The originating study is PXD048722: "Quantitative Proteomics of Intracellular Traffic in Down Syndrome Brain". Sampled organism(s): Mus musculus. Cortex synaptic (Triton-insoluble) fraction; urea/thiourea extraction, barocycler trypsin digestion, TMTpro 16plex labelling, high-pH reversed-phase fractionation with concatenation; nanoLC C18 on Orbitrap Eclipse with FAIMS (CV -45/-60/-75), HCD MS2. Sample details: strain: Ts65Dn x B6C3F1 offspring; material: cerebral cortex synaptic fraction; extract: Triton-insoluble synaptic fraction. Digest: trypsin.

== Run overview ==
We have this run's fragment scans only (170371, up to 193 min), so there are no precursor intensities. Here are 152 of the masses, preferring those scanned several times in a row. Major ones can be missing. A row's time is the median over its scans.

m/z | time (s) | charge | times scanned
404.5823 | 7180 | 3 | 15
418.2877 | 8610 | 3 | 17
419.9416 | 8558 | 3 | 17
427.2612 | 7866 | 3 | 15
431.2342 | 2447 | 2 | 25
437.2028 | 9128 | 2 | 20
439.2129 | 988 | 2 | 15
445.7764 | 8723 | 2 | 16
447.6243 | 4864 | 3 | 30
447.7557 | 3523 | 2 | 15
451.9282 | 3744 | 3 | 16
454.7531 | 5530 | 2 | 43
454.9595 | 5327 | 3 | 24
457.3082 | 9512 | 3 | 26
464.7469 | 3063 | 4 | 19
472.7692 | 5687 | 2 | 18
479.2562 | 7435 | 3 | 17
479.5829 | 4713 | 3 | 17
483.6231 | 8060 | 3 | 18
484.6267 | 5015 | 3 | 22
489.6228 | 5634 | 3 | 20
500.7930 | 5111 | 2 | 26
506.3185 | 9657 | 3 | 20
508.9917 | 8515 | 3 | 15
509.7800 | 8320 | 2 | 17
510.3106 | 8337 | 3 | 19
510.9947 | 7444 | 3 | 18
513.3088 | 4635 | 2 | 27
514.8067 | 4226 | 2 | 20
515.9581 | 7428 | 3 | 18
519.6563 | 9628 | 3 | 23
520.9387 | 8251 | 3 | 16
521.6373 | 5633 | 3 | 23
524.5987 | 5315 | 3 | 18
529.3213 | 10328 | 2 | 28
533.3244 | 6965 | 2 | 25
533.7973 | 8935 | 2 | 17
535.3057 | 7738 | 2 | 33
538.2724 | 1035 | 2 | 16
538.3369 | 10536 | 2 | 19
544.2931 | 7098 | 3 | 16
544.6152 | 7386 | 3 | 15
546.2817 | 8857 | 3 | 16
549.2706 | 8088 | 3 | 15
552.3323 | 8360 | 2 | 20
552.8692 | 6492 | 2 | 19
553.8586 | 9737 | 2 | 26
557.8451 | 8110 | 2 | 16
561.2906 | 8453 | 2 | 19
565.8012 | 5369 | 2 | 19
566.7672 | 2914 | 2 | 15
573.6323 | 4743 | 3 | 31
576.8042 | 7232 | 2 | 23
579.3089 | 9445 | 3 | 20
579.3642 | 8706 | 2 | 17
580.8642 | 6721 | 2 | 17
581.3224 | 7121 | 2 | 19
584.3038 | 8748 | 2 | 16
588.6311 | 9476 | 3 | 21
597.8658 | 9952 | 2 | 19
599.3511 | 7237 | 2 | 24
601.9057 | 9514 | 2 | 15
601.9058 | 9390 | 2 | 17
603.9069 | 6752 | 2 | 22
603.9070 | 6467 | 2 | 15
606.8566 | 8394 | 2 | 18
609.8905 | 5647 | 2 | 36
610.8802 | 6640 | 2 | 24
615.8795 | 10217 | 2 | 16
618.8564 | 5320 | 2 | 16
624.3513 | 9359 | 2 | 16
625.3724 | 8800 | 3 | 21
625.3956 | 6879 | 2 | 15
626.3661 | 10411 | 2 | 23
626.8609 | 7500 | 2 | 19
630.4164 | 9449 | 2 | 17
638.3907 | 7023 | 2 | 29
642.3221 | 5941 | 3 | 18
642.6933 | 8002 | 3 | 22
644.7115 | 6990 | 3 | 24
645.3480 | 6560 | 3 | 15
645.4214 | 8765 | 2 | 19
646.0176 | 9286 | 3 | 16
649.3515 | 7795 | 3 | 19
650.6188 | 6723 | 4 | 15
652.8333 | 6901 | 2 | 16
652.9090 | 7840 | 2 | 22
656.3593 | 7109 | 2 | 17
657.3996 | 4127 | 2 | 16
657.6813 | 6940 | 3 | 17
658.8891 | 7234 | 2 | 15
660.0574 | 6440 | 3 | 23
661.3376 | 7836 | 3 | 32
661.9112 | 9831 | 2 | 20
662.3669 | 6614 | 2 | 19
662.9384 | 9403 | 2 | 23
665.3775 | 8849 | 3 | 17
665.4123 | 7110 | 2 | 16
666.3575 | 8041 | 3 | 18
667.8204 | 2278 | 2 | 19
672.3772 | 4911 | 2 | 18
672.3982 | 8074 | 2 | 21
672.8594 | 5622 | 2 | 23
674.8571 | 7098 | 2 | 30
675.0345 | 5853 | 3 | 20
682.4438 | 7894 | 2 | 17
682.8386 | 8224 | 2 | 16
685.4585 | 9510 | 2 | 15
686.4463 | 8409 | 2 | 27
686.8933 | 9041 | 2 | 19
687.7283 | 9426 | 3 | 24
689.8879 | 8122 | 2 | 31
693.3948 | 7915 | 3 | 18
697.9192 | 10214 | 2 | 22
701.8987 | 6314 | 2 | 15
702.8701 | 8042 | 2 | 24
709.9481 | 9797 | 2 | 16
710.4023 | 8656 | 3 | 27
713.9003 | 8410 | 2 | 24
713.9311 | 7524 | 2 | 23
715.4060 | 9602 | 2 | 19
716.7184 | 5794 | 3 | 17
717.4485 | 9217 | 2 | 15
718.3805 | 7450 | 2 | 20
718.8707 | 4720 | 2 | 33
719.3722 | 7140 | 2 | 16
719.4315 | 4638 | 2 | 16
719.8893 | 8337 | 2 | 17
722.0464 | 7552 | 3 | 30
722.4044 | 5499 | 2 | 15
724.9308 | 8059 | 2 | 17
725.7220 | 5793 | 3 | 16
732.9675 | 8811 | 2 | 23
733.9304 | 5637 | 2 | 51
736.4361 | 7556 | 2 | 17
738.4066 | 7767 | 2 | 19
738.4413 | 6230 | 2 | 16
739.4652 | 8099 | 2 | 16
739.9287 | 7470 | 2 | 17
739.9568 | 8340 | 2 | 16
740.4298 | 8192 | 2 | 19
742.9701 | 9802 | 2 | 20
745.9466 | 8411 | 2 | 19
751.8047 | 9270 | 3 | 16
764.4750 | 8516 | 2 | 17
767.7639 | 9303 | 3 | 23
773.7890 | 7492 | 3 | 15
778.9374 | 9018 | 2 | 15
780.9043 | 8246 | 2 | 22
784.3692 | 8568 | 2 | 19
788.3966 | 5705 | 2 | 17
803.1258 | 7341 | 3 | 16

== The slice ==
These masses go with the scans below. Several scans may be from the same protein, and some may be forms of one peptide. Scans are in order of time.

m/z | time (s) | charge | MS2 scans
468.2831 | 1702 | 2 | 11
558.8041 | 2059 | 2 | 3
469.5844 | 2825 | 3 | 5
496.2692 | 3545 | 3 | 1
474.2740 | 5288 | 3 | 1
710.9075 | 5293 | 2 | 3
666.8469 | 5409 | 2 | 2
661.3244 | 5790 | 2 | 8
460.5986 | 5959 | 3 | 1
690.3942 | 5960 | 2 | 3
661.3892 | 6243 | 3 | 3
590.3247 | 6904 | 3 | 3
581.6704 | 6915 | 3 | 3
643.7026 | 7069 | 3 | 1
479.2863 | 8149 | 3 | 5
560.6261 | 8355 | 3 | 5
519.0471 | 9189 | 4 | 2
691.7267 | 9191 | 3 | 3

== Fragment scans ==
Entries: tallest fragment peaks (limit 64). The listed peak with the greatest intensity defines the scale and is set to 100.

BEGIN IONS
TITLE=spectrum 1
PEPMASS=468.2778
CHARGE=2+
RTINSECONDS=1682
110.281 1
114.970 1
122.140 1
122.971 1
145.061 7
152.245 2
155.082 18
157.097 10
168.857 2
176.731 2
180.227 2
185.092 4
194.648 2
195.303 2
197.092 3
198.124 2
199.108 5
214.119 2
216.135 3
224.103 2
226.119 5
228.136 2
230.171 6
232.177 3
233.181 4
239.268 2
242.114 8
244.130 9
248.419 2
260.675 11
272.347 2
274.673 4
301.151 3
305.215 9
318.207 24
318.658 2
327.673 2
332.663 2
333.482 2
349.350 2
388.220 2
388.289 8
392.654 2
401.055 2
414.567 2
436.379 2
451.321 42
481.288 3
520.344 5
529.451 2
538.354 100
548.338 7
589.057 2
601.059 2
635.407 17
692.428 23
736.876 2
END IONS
Labelled peaks:
b2	145.06
GP internal	155.08
GV internal	157.10
PS internal	185.09
GVG internal	214.12
a3	216.14
GPS-H2O internal	224.10
b3-H2O	226.12
GPS internal	242.11
b3	244.13
b4	301.15
whole tag	305.22
y1	451.32
y2-H2O	520.34
y2	538.35
y3	635.41
y4	692.43
Top candidate: SGVGPSK[+304.2071]
P(correct): 0.95
Protein: Gamma-aminobutyric acid type B receptor subunit 2 (Gabbr2, Q80T41)

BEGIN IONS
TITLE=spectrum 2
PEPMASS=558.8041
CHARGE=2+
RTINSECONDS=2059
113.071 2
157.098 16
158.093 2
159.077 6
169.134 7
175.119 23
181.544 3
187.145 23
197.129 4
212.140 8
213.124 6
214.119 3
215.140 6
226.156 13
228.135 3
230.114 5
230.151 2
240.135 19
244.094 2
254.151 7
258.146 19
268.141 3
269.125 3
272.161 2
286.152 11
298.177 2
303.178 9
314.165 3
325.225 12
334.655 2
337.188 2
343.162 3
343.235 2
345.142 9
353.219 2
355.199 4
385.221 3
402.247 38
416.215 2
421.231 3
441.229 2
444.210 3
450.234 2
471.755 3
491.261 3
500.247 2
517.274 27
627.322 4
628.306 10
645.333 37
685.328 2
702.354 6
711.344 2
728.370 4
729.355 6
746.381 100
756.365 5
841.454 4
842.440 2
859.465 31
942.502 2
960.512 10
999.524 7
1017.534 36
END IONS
Labelled peaks:
b2	157.10
y1-NH3	158.09
GT internal	159.08
y1	175.12
TL-CO internal	187.15
TL-H2O internal	197.13
TL internal	215.14
VQ internal	228.14
TQ internal	230.11
a3	230.15
b3-H2O	240.14
QD internal	244.09
GTL-H2O internal	254.15
b3	258.15
GTL internal	272.16
y2-NH3	286.15
y2	303.18
y5-H2O²⁺	314.17
QDV internal	343.16
TQD internal	345.14
b4-H2O	353.22
y3-NH3	385.22
y3	402.25
y7-H2O²⁺	421.23
TQDV internal	444.21
y8-H2O²⁺	471.76
y4-NH3	500.25
y4	517.27
y5-H2O	627.32
y5-NH3	628.31
y5	645.33
y6-H2O	728.37
y6-NH3	729.36
y6	746.38
y7-H2O	841.45
y7-NH3	842.44
y7	859.47
y8	960.51
y9-H2O	999.52
y9	1017.53
Top candidate: VGTLTQDVQR
P(correct): 0.99
Protein: Gamma-aminobutyric acid type B receptor subunit 2 (Gabbr2, Q80T41)

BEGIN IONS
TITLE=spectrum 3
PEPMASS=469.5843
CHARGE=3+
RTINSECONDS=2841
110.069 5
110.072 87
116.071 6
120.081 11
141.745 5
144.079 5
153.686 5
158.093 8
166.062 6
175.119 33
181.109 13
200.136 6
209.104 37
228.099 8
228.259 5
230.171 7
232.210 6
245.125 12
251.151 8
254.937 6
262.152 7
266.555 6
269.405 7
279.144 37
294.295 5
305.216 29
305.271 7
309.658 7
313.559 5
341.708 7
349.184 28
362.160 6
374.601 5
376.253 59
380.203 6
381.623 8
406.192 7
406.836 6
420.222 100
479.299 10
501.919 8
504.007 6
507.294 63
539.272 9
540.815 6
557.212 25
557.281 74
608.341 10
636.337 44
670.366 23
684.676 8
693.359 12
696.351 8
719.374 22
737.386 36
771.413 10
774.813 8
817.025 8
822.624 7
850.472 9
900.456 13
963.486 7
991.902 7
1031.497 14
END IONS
Labelled peaks:
immonium H	110.07
y1-NH3	158.09
y1	175.12
HA-CO internal	181.11
HA internal	209.10
y2-NH3	245.13
LH internal	251.15
y2	262.15
y5²⁺	279.14
whole tag	305.22
y3	349.18
b1	376.25
y4	420.22
a2	479.30
b2	507.29
y5-H2O	539.27
y5	557.28
a3	608.34
b3	636.34
y6	670.37
b4-H2O	719.37
b4	737.39
y7	771.41
b5	850.47
y8	900.46
y9	1031.50
Top candidate: [+304.2071]-AMETLHASSR
P(correct): 0.99
Protein: Gamma-aminobutyric acid type B receptor subunit 2 (Gabbr2, Q80T41)

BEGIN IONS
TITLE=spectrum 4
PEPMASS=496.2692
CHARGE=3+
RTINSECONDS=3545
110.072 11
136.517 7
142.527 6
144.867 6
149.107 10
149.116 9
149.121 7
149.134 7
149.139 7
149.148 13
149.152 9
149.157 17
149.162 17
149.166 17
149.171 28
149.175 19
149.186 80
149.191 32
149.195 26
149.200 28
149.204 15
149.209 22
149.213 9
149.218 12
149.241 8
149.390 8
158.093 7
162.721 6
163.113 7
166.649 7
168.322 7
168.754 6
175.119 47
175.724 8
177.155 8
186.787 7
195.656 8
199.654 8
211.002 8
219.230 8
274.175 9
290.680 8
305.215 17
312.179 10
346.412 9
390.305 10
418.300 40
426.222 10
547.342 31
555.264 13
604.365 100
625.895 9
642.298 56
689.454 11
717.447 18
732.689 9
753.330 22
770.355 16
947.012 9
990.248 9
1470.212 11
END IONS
Labelled peaks:
immonium H	110.07
y1-NH3	158.09
y1	175.12
whole tag	305.22
y2	312.18
a1	390.31
b1	418.30
y3	426.22
b2	547.34
y4	555.26
b3	604.37
y5	642.30
a4	689.45
b4	717.45
y6-NH3	753.33
y6	770.36
Top candidate: [+304.2071]-LEGLQSENHR
P(correct): 0.99
Protein: Gamma-aminobutyric acid type B receptor subunit 2 (Gabbr2, Q80T41)

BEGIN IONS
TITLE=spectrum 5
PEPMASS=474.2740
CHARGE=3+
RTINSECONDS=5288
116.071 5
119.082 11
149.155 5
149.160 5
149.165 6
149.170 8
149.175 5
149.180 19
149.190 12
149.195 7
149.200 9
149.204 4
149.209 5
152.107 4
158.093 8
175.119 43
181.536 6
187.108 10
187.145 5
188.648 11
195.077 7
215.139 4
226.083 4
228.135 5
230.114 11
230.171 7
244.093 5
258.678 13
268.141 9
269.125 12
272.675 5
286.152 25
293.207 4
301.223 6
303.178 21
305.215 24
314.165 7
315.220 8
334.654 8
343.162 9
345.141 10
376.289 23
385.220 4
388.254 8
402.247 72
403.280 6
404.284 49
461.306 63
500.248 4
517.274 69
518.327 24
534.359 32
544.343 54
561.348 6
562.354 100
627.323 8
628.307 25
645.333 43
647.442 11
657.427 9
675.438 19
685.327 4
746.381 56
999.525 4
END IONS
Relative to scan 2, this peptide measures about 304.21 Da heavier. Recurring here: scan 2's y1, y2, y3, y4, y5 and y6. Shifted by that mass: that scan's b2 to 461.31, b3 to 562.35.
Labelled peaks:
y1-NH3	158.09
y1	175.12
TL-CO internal	187.15
TL internal	215.14
VQ internal	228.14
TQ internal	230.11
QD internal	244.09
y2-NH3	286.15
y2	303.18
whole tag	305.22
y5-H2O²⁺	314.17
QDV internal	343.16
TQD internal	345.14
a1	376.29
y3-NH3	385.22
y3	402.25
b1	404.28
b2	461.31
y4-NH3	500.25
y4	517.27
a3	534.36
b3-H2O	544.34
b3	562.35
y5-H2O	627.32
y5-NH3	628.31
y5	645.33
a4	647.44
b4-H2O	657.43
b4	675.44
y6	746.38
y9-H2O	999.53
Top candidate: [+304.2071]-VGTLTQDVQR
P(correct): 0.99
Protein: Gamma-aminobutyric acid type B receptor subunit 2 (Gabbr2, Q80T41)

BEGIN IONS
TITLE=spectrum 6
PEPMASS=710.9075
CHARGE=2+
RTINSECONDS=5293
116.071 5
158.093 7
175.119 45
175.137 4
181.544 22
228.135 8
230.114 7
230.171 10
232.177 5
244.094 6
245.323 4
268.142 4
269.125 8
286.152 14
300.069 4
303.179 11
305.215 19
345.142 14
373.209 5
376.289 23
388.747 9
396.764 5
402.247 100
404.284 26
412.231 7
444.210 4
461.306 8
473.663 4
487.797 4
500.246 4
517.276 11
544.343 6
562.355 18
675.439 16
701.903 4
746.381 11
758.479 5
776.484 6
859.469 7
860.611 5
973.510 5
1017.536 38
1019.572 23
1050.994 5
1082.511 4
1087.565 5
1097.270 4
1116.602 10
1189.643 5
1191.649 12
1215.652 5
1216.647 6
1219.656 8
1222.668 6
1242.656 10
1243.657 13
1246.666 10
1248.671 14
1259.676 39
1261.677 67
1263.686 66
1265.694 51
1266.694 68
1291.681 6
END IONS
Same neutral mass as scan 5, in a different charge state and at about the same time. Shared peaks include that scan's b2, b3, b4, y1, y2, y3, y4 and y6.
Labelled peaks:
y1-NH3	158.09
y1	175.12
y2-NH3	286.15
y2	303.18
whole tag	305.22
TQD internal	345.14
GTLT internal	373.21
a1	376.29
y3	402.25
b1	404.28
TQDV internal	444.21
b2	461.31
y4-NH3	500.25
y4	517.28
b3-H2O	544.34
b3	562.36
b4	675.44
precursor-H2O²⁺	701.90
y6	746.38
b5-H2O	758.48
b5	776.48
y7	859.47
y9	1017.54
b7	1019.57
Top candidate: [+304.2071]-VGTLTQDVQR
P(correct): 0.99
Protein: Gamma-aminobutyric acid type B receptor subunit 2 (Gabbr2, Q80T41)

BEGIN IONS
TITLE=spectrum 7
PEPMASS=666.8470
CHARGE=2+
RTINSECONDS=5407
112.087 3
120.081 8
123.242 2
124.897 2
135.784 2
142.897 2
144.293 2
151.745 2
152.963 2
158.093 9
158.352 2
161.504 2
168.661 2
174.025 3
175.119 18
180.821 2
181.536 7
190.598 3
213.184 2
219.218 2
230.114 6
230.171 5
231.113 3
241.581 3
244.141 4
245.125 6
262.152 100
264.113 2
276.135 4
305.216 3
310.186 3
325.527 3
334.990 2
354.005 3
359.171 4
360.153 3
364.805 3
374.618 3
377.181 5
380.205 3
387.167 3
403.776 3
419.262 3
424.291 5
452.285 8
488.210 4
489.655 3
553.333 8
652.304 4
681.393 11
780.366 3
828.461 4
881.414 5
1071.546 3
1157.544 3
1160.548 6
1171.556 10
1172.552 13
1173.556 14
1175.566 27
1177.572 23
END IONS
Labelled peaks:
immonium R-NH3	112.09
immonium F	120.08
y1-NH3	158.09
y1	175.12
TQ internal	230.11
y2-H2O	244.14
y2-NH3	245.13
y2	262.15
QF internal	276.14
whole tag	305.22
y3-H2O	359.17
y3-NH3	360.15
y3	377.18
a1	424.29
b1	452.29
y4-NH3	488.21
b2	553.33
y5	652.30
b3	681.39
y6	780.37
b4	828.46
y7	881.41
b6	1071.55
Top candidate: [+304.2071]-FTQFQDSR
P(correct): 0.99
Protein: Gamma-aminobutyric acid type B receptor subunit 2 (Gabbr2, Q80T41)

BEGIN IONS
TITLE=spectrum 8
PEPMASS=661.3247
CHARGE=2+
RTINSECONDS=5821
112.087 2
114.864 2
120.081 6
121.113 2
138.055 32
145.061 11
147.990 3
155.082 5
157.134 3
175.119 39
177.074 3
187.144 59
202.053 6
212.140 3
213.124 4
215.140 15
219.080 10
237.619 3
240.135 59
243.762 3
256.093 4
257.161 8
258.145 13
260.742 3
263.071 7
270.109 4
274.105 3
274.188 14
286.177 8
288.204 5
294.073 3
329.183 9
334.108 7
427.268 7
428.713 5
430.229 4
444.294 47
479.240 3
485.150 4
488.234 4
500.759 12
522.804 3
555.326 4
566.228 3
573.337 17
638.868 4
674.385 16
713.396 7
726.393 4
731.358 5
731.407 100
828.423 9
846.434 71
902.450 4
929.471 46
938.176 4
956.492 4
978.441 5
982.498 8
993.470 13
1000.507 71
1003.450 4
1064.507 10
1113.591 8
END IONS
Labelled peaks: none
Top candidate: unknown

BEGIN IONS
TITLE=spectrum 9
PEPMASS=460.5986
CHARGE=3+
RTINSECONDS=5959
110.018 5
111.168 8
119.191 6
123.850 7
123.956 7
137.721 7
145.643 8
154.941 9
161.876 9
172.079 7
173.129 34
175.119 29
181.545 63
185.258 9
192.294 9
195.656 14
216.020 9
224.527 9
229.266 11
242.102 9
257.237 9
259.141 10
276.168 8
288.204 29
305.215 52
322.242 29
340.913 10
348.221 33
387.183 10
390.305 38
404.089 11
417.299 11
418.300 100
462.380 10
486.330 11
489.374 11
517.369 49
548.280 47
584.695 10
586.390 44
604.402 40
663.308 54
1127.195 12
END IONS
Labelled peaks:
y1	175.12
y2-NH3	259.14
y2	276.17
whole tag	305.22
a1	390.31
b1	418.30
a2	489.37
b2	517.37
y5	548.28
b3-H2O	586.39
b3	604.40
y6	663.31
Top candidate: [+304.2071]-IVSLDSANTR
P(correct): 0.99
Protein: RAS protein activator like 2 (Rasal2, E9PW37)

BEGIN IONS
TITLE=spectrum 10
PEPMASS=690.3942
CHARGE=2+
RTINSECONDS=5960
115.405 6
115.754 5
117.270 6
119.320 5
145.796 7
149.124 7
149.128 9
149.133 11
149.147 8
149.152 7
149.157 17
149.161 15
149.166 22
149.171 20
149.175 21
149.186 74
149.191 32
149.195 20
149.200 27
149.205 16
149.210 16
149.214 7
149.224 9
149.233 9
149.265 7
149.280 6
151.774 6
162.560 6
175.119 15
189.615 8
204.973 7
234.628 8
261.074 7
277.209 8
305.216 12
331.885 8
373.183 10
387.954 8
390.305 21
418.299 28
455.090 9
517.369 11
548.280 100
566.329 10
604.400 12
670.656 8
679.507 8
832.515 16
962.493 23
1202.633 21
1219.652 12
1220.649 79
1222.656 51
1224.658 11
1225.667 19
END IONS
The same neutral mass as scan 9, at another charge and at about the same time. The peaks in common include that scan's b1, b2, b3, y1 and y5.
Labelled peaks:
y1	175.12
whole tag	305.22
y3-NH3	373.18
a1	390.31
b1	418.30
b2	517.37
y5	548.28
b3	604.40
b5	832.52
y9	962.49
Top candidate: [+304.2071]-IVSLDSANTR
P(correct): 0.99
Protein: RAS protein activator like 2 (Rasal2, E9PW37)

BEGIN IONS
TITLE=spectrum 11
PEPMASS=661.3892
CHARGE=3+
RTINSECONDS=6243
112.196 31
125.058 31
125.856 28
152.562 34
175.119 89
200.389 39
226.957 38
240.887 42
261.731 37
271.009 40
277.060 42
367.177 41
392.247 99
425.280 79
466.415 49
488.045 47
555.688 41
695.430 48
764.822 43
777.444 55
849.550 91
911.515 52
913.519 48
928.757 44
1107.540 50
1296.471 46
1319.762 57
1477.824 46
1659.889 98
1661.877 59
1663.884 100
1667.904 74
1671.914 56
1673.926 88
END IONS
Labelled peaks:
y1	175.12
b1	392.25
y4²⁺	425.28
b6	777.44
y4	849.55
y9	1319.76
y11	1477.82
Top candidate: [+304.2071]-SIGTGGIQDLK[+304.2071]ER
P(correct): 0.99
Protein: Exocyst complex component 5 (Exoc5, Q3TPX4)

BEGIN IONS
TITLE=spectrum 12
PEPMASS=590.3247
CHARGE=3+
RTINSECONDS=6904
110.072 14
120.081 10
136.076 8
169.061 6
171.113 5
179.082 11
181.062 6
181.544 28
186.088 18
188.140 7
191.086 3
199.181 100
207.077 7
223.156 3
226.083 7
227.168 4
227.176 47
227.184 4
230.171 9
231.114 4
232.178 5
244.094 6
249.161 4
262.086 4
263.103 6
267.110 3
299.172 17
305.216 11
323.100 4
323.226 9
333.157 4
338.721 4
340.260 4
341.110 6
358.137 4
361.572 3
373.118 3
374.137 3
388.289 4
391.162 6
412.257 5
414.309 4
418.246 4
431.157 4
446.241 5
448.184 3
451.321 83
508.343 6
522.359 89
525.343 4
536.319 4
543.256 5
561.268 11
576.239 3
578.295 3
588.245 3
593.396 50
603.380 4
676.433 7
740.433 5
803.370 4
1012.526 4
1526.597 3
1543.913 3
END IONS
Labelled peaks:
immonium F	120.08
LG internal	171.11
GQ internal	186.09
a2	199.18
b2	227.18
DQ internal	244.09
NM[+15.9949] internal	262.09
FD internal	263.10
LGQ internal	299.17
whole tag	305.22
GQF internal	333.16
b3	340.26
DQN internal	358.14
QFD internal	391.16
ILGQ internal	412.26
LGQF internal	446.24
GQFD internal	448.18
y1	451.32
y2	522.36
b5	525.34
y3	593.40
y4-CH4SO	676.43
y4	740.43
Top candidate: IILGQFDQNM[+15.9949]AAK[+304.2071]
P(correct): 0.99
Protein: Gamma-aminobutyric acid type B receptor subunit 2 (Gabbr2, Q80T41)

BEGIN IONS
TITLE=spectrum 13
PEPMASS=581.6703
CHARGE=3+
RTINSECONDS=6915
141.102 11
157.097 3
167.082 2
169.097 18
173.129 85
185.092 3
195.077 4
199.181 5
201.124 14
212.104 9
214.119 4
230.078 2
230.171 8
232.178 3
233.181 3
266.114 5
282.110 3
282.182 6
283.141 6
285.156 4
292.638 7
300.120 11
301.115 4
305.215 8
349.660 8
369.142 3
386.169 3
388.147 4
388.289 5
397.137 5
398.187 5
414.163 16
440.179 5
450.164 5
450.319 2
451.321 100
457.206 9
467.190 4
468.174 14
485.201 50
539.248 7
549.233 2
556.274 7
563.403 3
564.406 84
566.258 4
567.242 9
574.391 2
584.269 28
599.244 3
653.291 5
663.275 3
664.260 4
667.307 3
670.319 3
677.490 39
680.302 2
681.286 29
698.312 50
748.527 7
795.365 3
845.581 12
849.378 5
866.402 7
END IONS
Labelled peaks:
PA-CO internal	141.10
PS-CO internal	157.10
PS-H2O internal	167.08
PA internal	169.10
a2	173.13
PS internal	185.09
b2	201.12
NP internal	212.10
VN internal	214.12
DN internal	230.08
PSD-H2O internal	282.11
PAI internal	282.18
NPA internal	283.14
NAV internal	285.16
PSD internal	300.12
DNA internal	301.12
whole tag	305.22
SDNA internal	388.15
PSDN internal	414.16
y1	451.32
PSDNA internal	485.20
y2	564.41
PSDNAV internal	584.27
b7-H2O	667.31
y3	677.49
y4	748.53
y5	845.58
Top candidate: TVPSDNAVNPAILK[+304.2071]
P(correct): 0.90
Protein: Gamma-aminobutyric acid type B receptor subunit 2 (Gabbr2, Q80T41)

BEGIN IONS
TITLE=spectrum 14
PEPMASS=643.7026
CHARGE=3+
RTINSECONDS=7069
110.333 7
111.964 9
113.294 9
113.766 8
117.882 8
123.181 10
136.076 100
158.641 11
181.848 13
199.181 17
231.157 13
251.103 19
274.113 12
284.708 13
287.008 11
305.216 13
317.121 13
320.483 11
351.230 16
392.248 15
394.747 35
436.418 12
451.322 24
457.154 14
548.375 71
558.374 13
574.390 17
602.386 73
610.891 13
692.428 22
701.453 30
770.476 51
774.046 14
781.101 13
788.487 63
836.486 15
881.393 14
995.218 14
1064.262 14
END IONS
Labelled peaks:
immonium Y	136.08
SY internal	251.10
whole tag	305.22
b1	392.25
y1	451.32
y2	548.38
a3	574.39
b3	602.39
y4	692.43
b4	701.45
b5-H2O	770.48
b5	788.49
y6	836.49
Top candidate: [+304.2071]-SPLVSYAASGGSPK[+304.2071]
P(correct): 0.99
Protein: Rho guanine nucleotide exchange factor 26 (Arhgef26, D3YYY8)

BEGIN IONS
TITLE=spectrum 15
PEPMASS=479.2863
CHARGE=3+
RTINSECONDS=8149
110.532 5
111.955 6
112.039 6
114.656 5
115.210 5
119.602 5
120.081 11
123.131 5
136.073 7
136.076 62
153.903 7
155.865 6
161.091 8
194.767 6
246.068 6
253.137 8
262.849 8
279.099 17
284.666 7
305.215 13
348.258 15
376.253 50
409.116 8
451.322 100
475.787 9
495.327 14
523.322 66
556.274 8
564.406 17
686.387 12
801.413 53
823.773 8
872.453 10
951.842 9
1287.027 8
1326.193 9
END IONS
Labelled peaks:
immonium F	120.08
immonium Y	136.08
YD internal	279.10
whole tag	305.22
a1	348.26
b1	376.25
y1	451.32
a2	495.33
b2	523.32
y2	564.41
b3	686.39
b4	801.41
b5	872.45
Top candidate: [+304.2071]-AFYDAIK[+304.2071]
P(correct): 0.98
Protein: Gamma-aminobutyric acid type B receptor subunit 2 (Gabbr2, Q80T41)

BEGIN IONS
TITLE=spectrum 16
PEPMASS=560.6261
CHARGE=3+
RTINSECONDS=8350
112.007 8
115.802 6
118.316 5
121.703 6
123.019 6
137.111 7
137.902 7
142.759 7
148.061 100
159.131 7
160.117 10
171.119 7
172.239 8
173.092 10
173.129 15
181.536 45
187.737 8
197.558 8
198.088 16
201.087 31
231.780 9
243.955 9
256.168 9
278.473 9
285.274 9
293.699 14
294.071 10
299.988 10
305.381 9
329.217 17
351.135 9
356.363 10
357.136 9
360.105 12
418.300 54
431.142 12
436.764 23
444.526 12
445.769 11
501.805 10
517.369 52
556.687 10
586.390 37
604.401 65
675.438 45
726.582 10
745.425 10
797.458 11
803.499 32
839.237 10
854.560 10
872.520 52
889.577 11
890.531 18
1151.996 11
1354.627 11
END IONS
Labelled peaks:
y1	148.06
AE-CO internal	173.09
AE internal	201.09
EDD internal	360.11
b1	418.30
AEDD internal	431.14
b2	517.37
b3-H2O	586.39
b3	604.40
b4	675.44
b5	803.50
b6-H2O	872.52
b6	890.53
Top candidate: [+304.2071]-IVSAQSLAEDDVE
P(correct): 0.99
Protein: Mitochondrial import receptor subunit TOM20 homolog (Tomm20, Q9DCC8)

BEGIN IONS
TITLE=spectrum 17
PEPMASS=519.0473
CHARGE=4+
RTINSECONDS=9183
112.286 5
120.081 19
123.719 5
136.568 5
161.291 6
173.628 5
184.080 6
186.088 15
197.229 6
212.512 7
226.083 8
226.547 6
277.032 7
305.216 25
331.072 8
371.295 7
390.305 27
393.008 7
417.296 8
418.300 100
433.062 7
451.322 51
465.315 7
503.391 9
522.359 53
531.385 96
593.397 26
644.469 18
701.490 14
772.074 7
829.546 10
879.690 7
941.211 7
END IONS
Relative to scan 12, the neutral mass is about 304.21 Da heavier. Recurring here: that scan's y1, y2 and y3. Moved by the same mass: that scan's b2 to 531.39, b3 to 644.47, b5 to 829.55.
Labelled peaks:
immonium F	120.08
GQ internal	186.09
whole tag	305.22
a1	390.31
b1	418.30
y1	451.32
a2	503.39
y2	522.36
b2	531.39
y3	593.40
b3	644.47
b4	701.49
b5	829.55
Top candidate: [+304.2071]-IILGQFDQNM[+15.9949]AAK[+304.2071]
P(correct): 0.99
Protein: Gamma-aminobutyric acid type B receptor subunit 2 (Gabbr2, Q80T41)

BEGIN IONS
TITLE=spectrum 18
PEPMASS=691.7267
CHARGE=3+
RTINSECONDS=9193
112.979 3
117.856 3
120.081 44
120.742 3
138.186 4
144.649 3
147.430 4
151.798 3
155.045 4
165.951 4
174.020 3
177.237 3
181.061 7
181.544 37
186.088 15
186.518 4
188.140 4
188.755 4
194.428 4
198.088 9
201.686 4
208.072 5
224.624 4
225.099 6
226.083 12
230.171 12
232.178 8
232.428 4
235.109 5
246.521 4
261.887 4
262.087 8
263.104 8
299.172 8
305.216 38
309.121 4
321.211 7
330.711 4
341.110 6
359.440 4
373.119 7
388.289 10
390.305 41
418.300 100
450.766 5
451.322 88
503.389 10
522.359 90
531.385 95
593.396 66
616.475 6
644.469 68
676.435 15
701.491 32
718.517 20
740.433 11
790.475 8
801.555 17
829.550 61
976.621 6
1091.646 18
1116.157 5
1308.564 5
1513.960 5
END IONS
Same neutral mass as scan 17, in a different charge state and at about the same time. The peaks in common include scan 17's b1, b2, b3, b4, b5, y1, y2 and y3.
Labelled peaks:
immonium F	120.08
GQ internal	186.09
FD-CO internal	235.11
NM[+15.9949] internal	262.09
FD internal	263.10
LGQ internal	299.17
whole tag	305.22
a1	390.31
b1	418.30
y1	451.32
a2	503.39
y2	522.36
b2	531.39
y3	593.40
a3	616.48
b3	644.47
y4-CH4SO	676.44
b4	701.49
y4	740.43
y5-CH4SO	790.48
a5	801.56
b5	829.55
b6	976.62
b7	1091.65
Top candidate: [+304.2071]-IILGQFDQNM[+15.9949]AAK[+304.2071]
P(correct): 0.99
Protein: Gamma-aminobutyric acid type B receptor subunit 2 (Gabbr2, Q80T41)

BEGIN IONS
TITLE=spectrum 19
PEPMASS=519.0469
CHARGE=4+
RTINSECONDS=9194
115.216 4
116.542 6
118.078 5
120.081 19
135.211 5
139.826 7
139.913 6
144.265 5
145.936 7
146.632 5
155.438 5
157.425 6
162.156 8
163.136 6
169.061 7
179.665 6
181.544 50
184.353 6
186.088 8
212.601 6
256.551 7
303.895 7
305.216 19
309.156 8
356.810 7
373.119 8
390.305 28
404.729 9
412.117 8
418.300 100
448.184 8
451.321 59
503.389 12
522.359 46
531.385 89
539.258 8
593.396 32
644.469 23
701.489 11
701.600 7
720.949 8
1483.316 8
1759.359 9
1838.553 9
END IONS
Same neutral mass as scan 18, in a different charge state and at about the same time. Shared peaks include that scan's b1, b2, b3, b4, y1, y2 and y3.
Labelled peaks:
immonium F	120.08
GQ internal	186.09
whole tag	305.22
a1	390.31
b1	418.30
GQFD internal	448.18
y1	451.32
a2	503.39
y2	522.36
b2	531.39
y3	593.40
b3	644.47
b4	701.49
Top candidate: [+304.2071]-IILGQFDQNM[+15.9949]AAK[+304.2071]
P(correct): 0.99
Protein: Gamma-aminobutyric acid type B receptor subunit 2 (Gabbr2, Q80T41)

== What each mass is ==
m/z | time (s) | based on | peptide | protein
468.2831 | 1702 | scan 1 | SGVGPSK[+304.2071] | Gabbr2
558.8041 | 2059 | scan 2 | VGTLTQDVQR | Gabbr2
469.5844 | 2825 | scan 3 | [+304.2071]-AMETLHASSR | Gabbr2
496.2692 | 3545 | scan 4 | [+304.2071]-LEGLQSENHR | Gabbr2
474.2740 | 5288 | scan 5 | [+304.2071]-VGTLTQDVQR | Gabbr2
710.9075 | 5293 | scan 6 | [+304.2071]-VGTLTQDVQR | Gabbr2
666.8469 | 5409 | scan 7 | [+304.2071]-FTQFQDSR | Gabbr2
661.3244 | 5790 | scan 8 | unknown | -
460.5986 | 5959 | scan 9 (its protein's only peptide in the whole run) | [+304.2071]-IVSLDSANTR | Rasal2 (rests on one peptide)
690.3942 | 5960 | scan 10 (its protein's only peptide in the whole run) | [+304.2071]-IVSLDSANTR | Rasal2 (rests on one peptide)
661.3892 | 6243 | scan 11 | [+304.2071]-SIGTGGIQDLK[+304.2071]ER | Exoc5
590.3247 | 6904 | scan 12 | IILGQFDQNM[+15.9949]AAK[+304.2071] | Gabbr2
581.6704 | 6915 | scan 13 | TVPSDNAVNPAILK[+304.2071] | Gabbr2
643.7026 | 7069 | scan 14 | [+304.2071]-SPLVSYAASGGSPK[+304.2071] | Arhgef26
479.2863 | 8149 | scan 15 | [+304.2071]-AFYDAIK[+304.2071] | Gabbr2
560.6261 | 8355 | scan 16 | [+304.2071]-IVSAQSLAEDDVE | Tomm20
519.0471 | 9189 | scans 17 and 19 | [+304.2071]-IILGQFDQNM[+15.9949]AAK[+304.2071] | Gabbr2
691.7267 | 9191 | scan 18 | [+304.2071]-IILGQFDQNM[+15.9949]AAK[+304.2071] | Gabbr2

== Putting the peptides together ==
- Scans 1, 2, 3, 4, 5, 6, 7, 12, 13, 15, 17, 18 and 19: 8 peptides of Gamma-aminobutyric acid type B receptor subunit 2 (Gabbr2, Q80T41). These scans cover residues 115-121, 174-187, 197-206, 249-261, 346-352, 371-380, 427-434 and 787-796 of its 940 residues.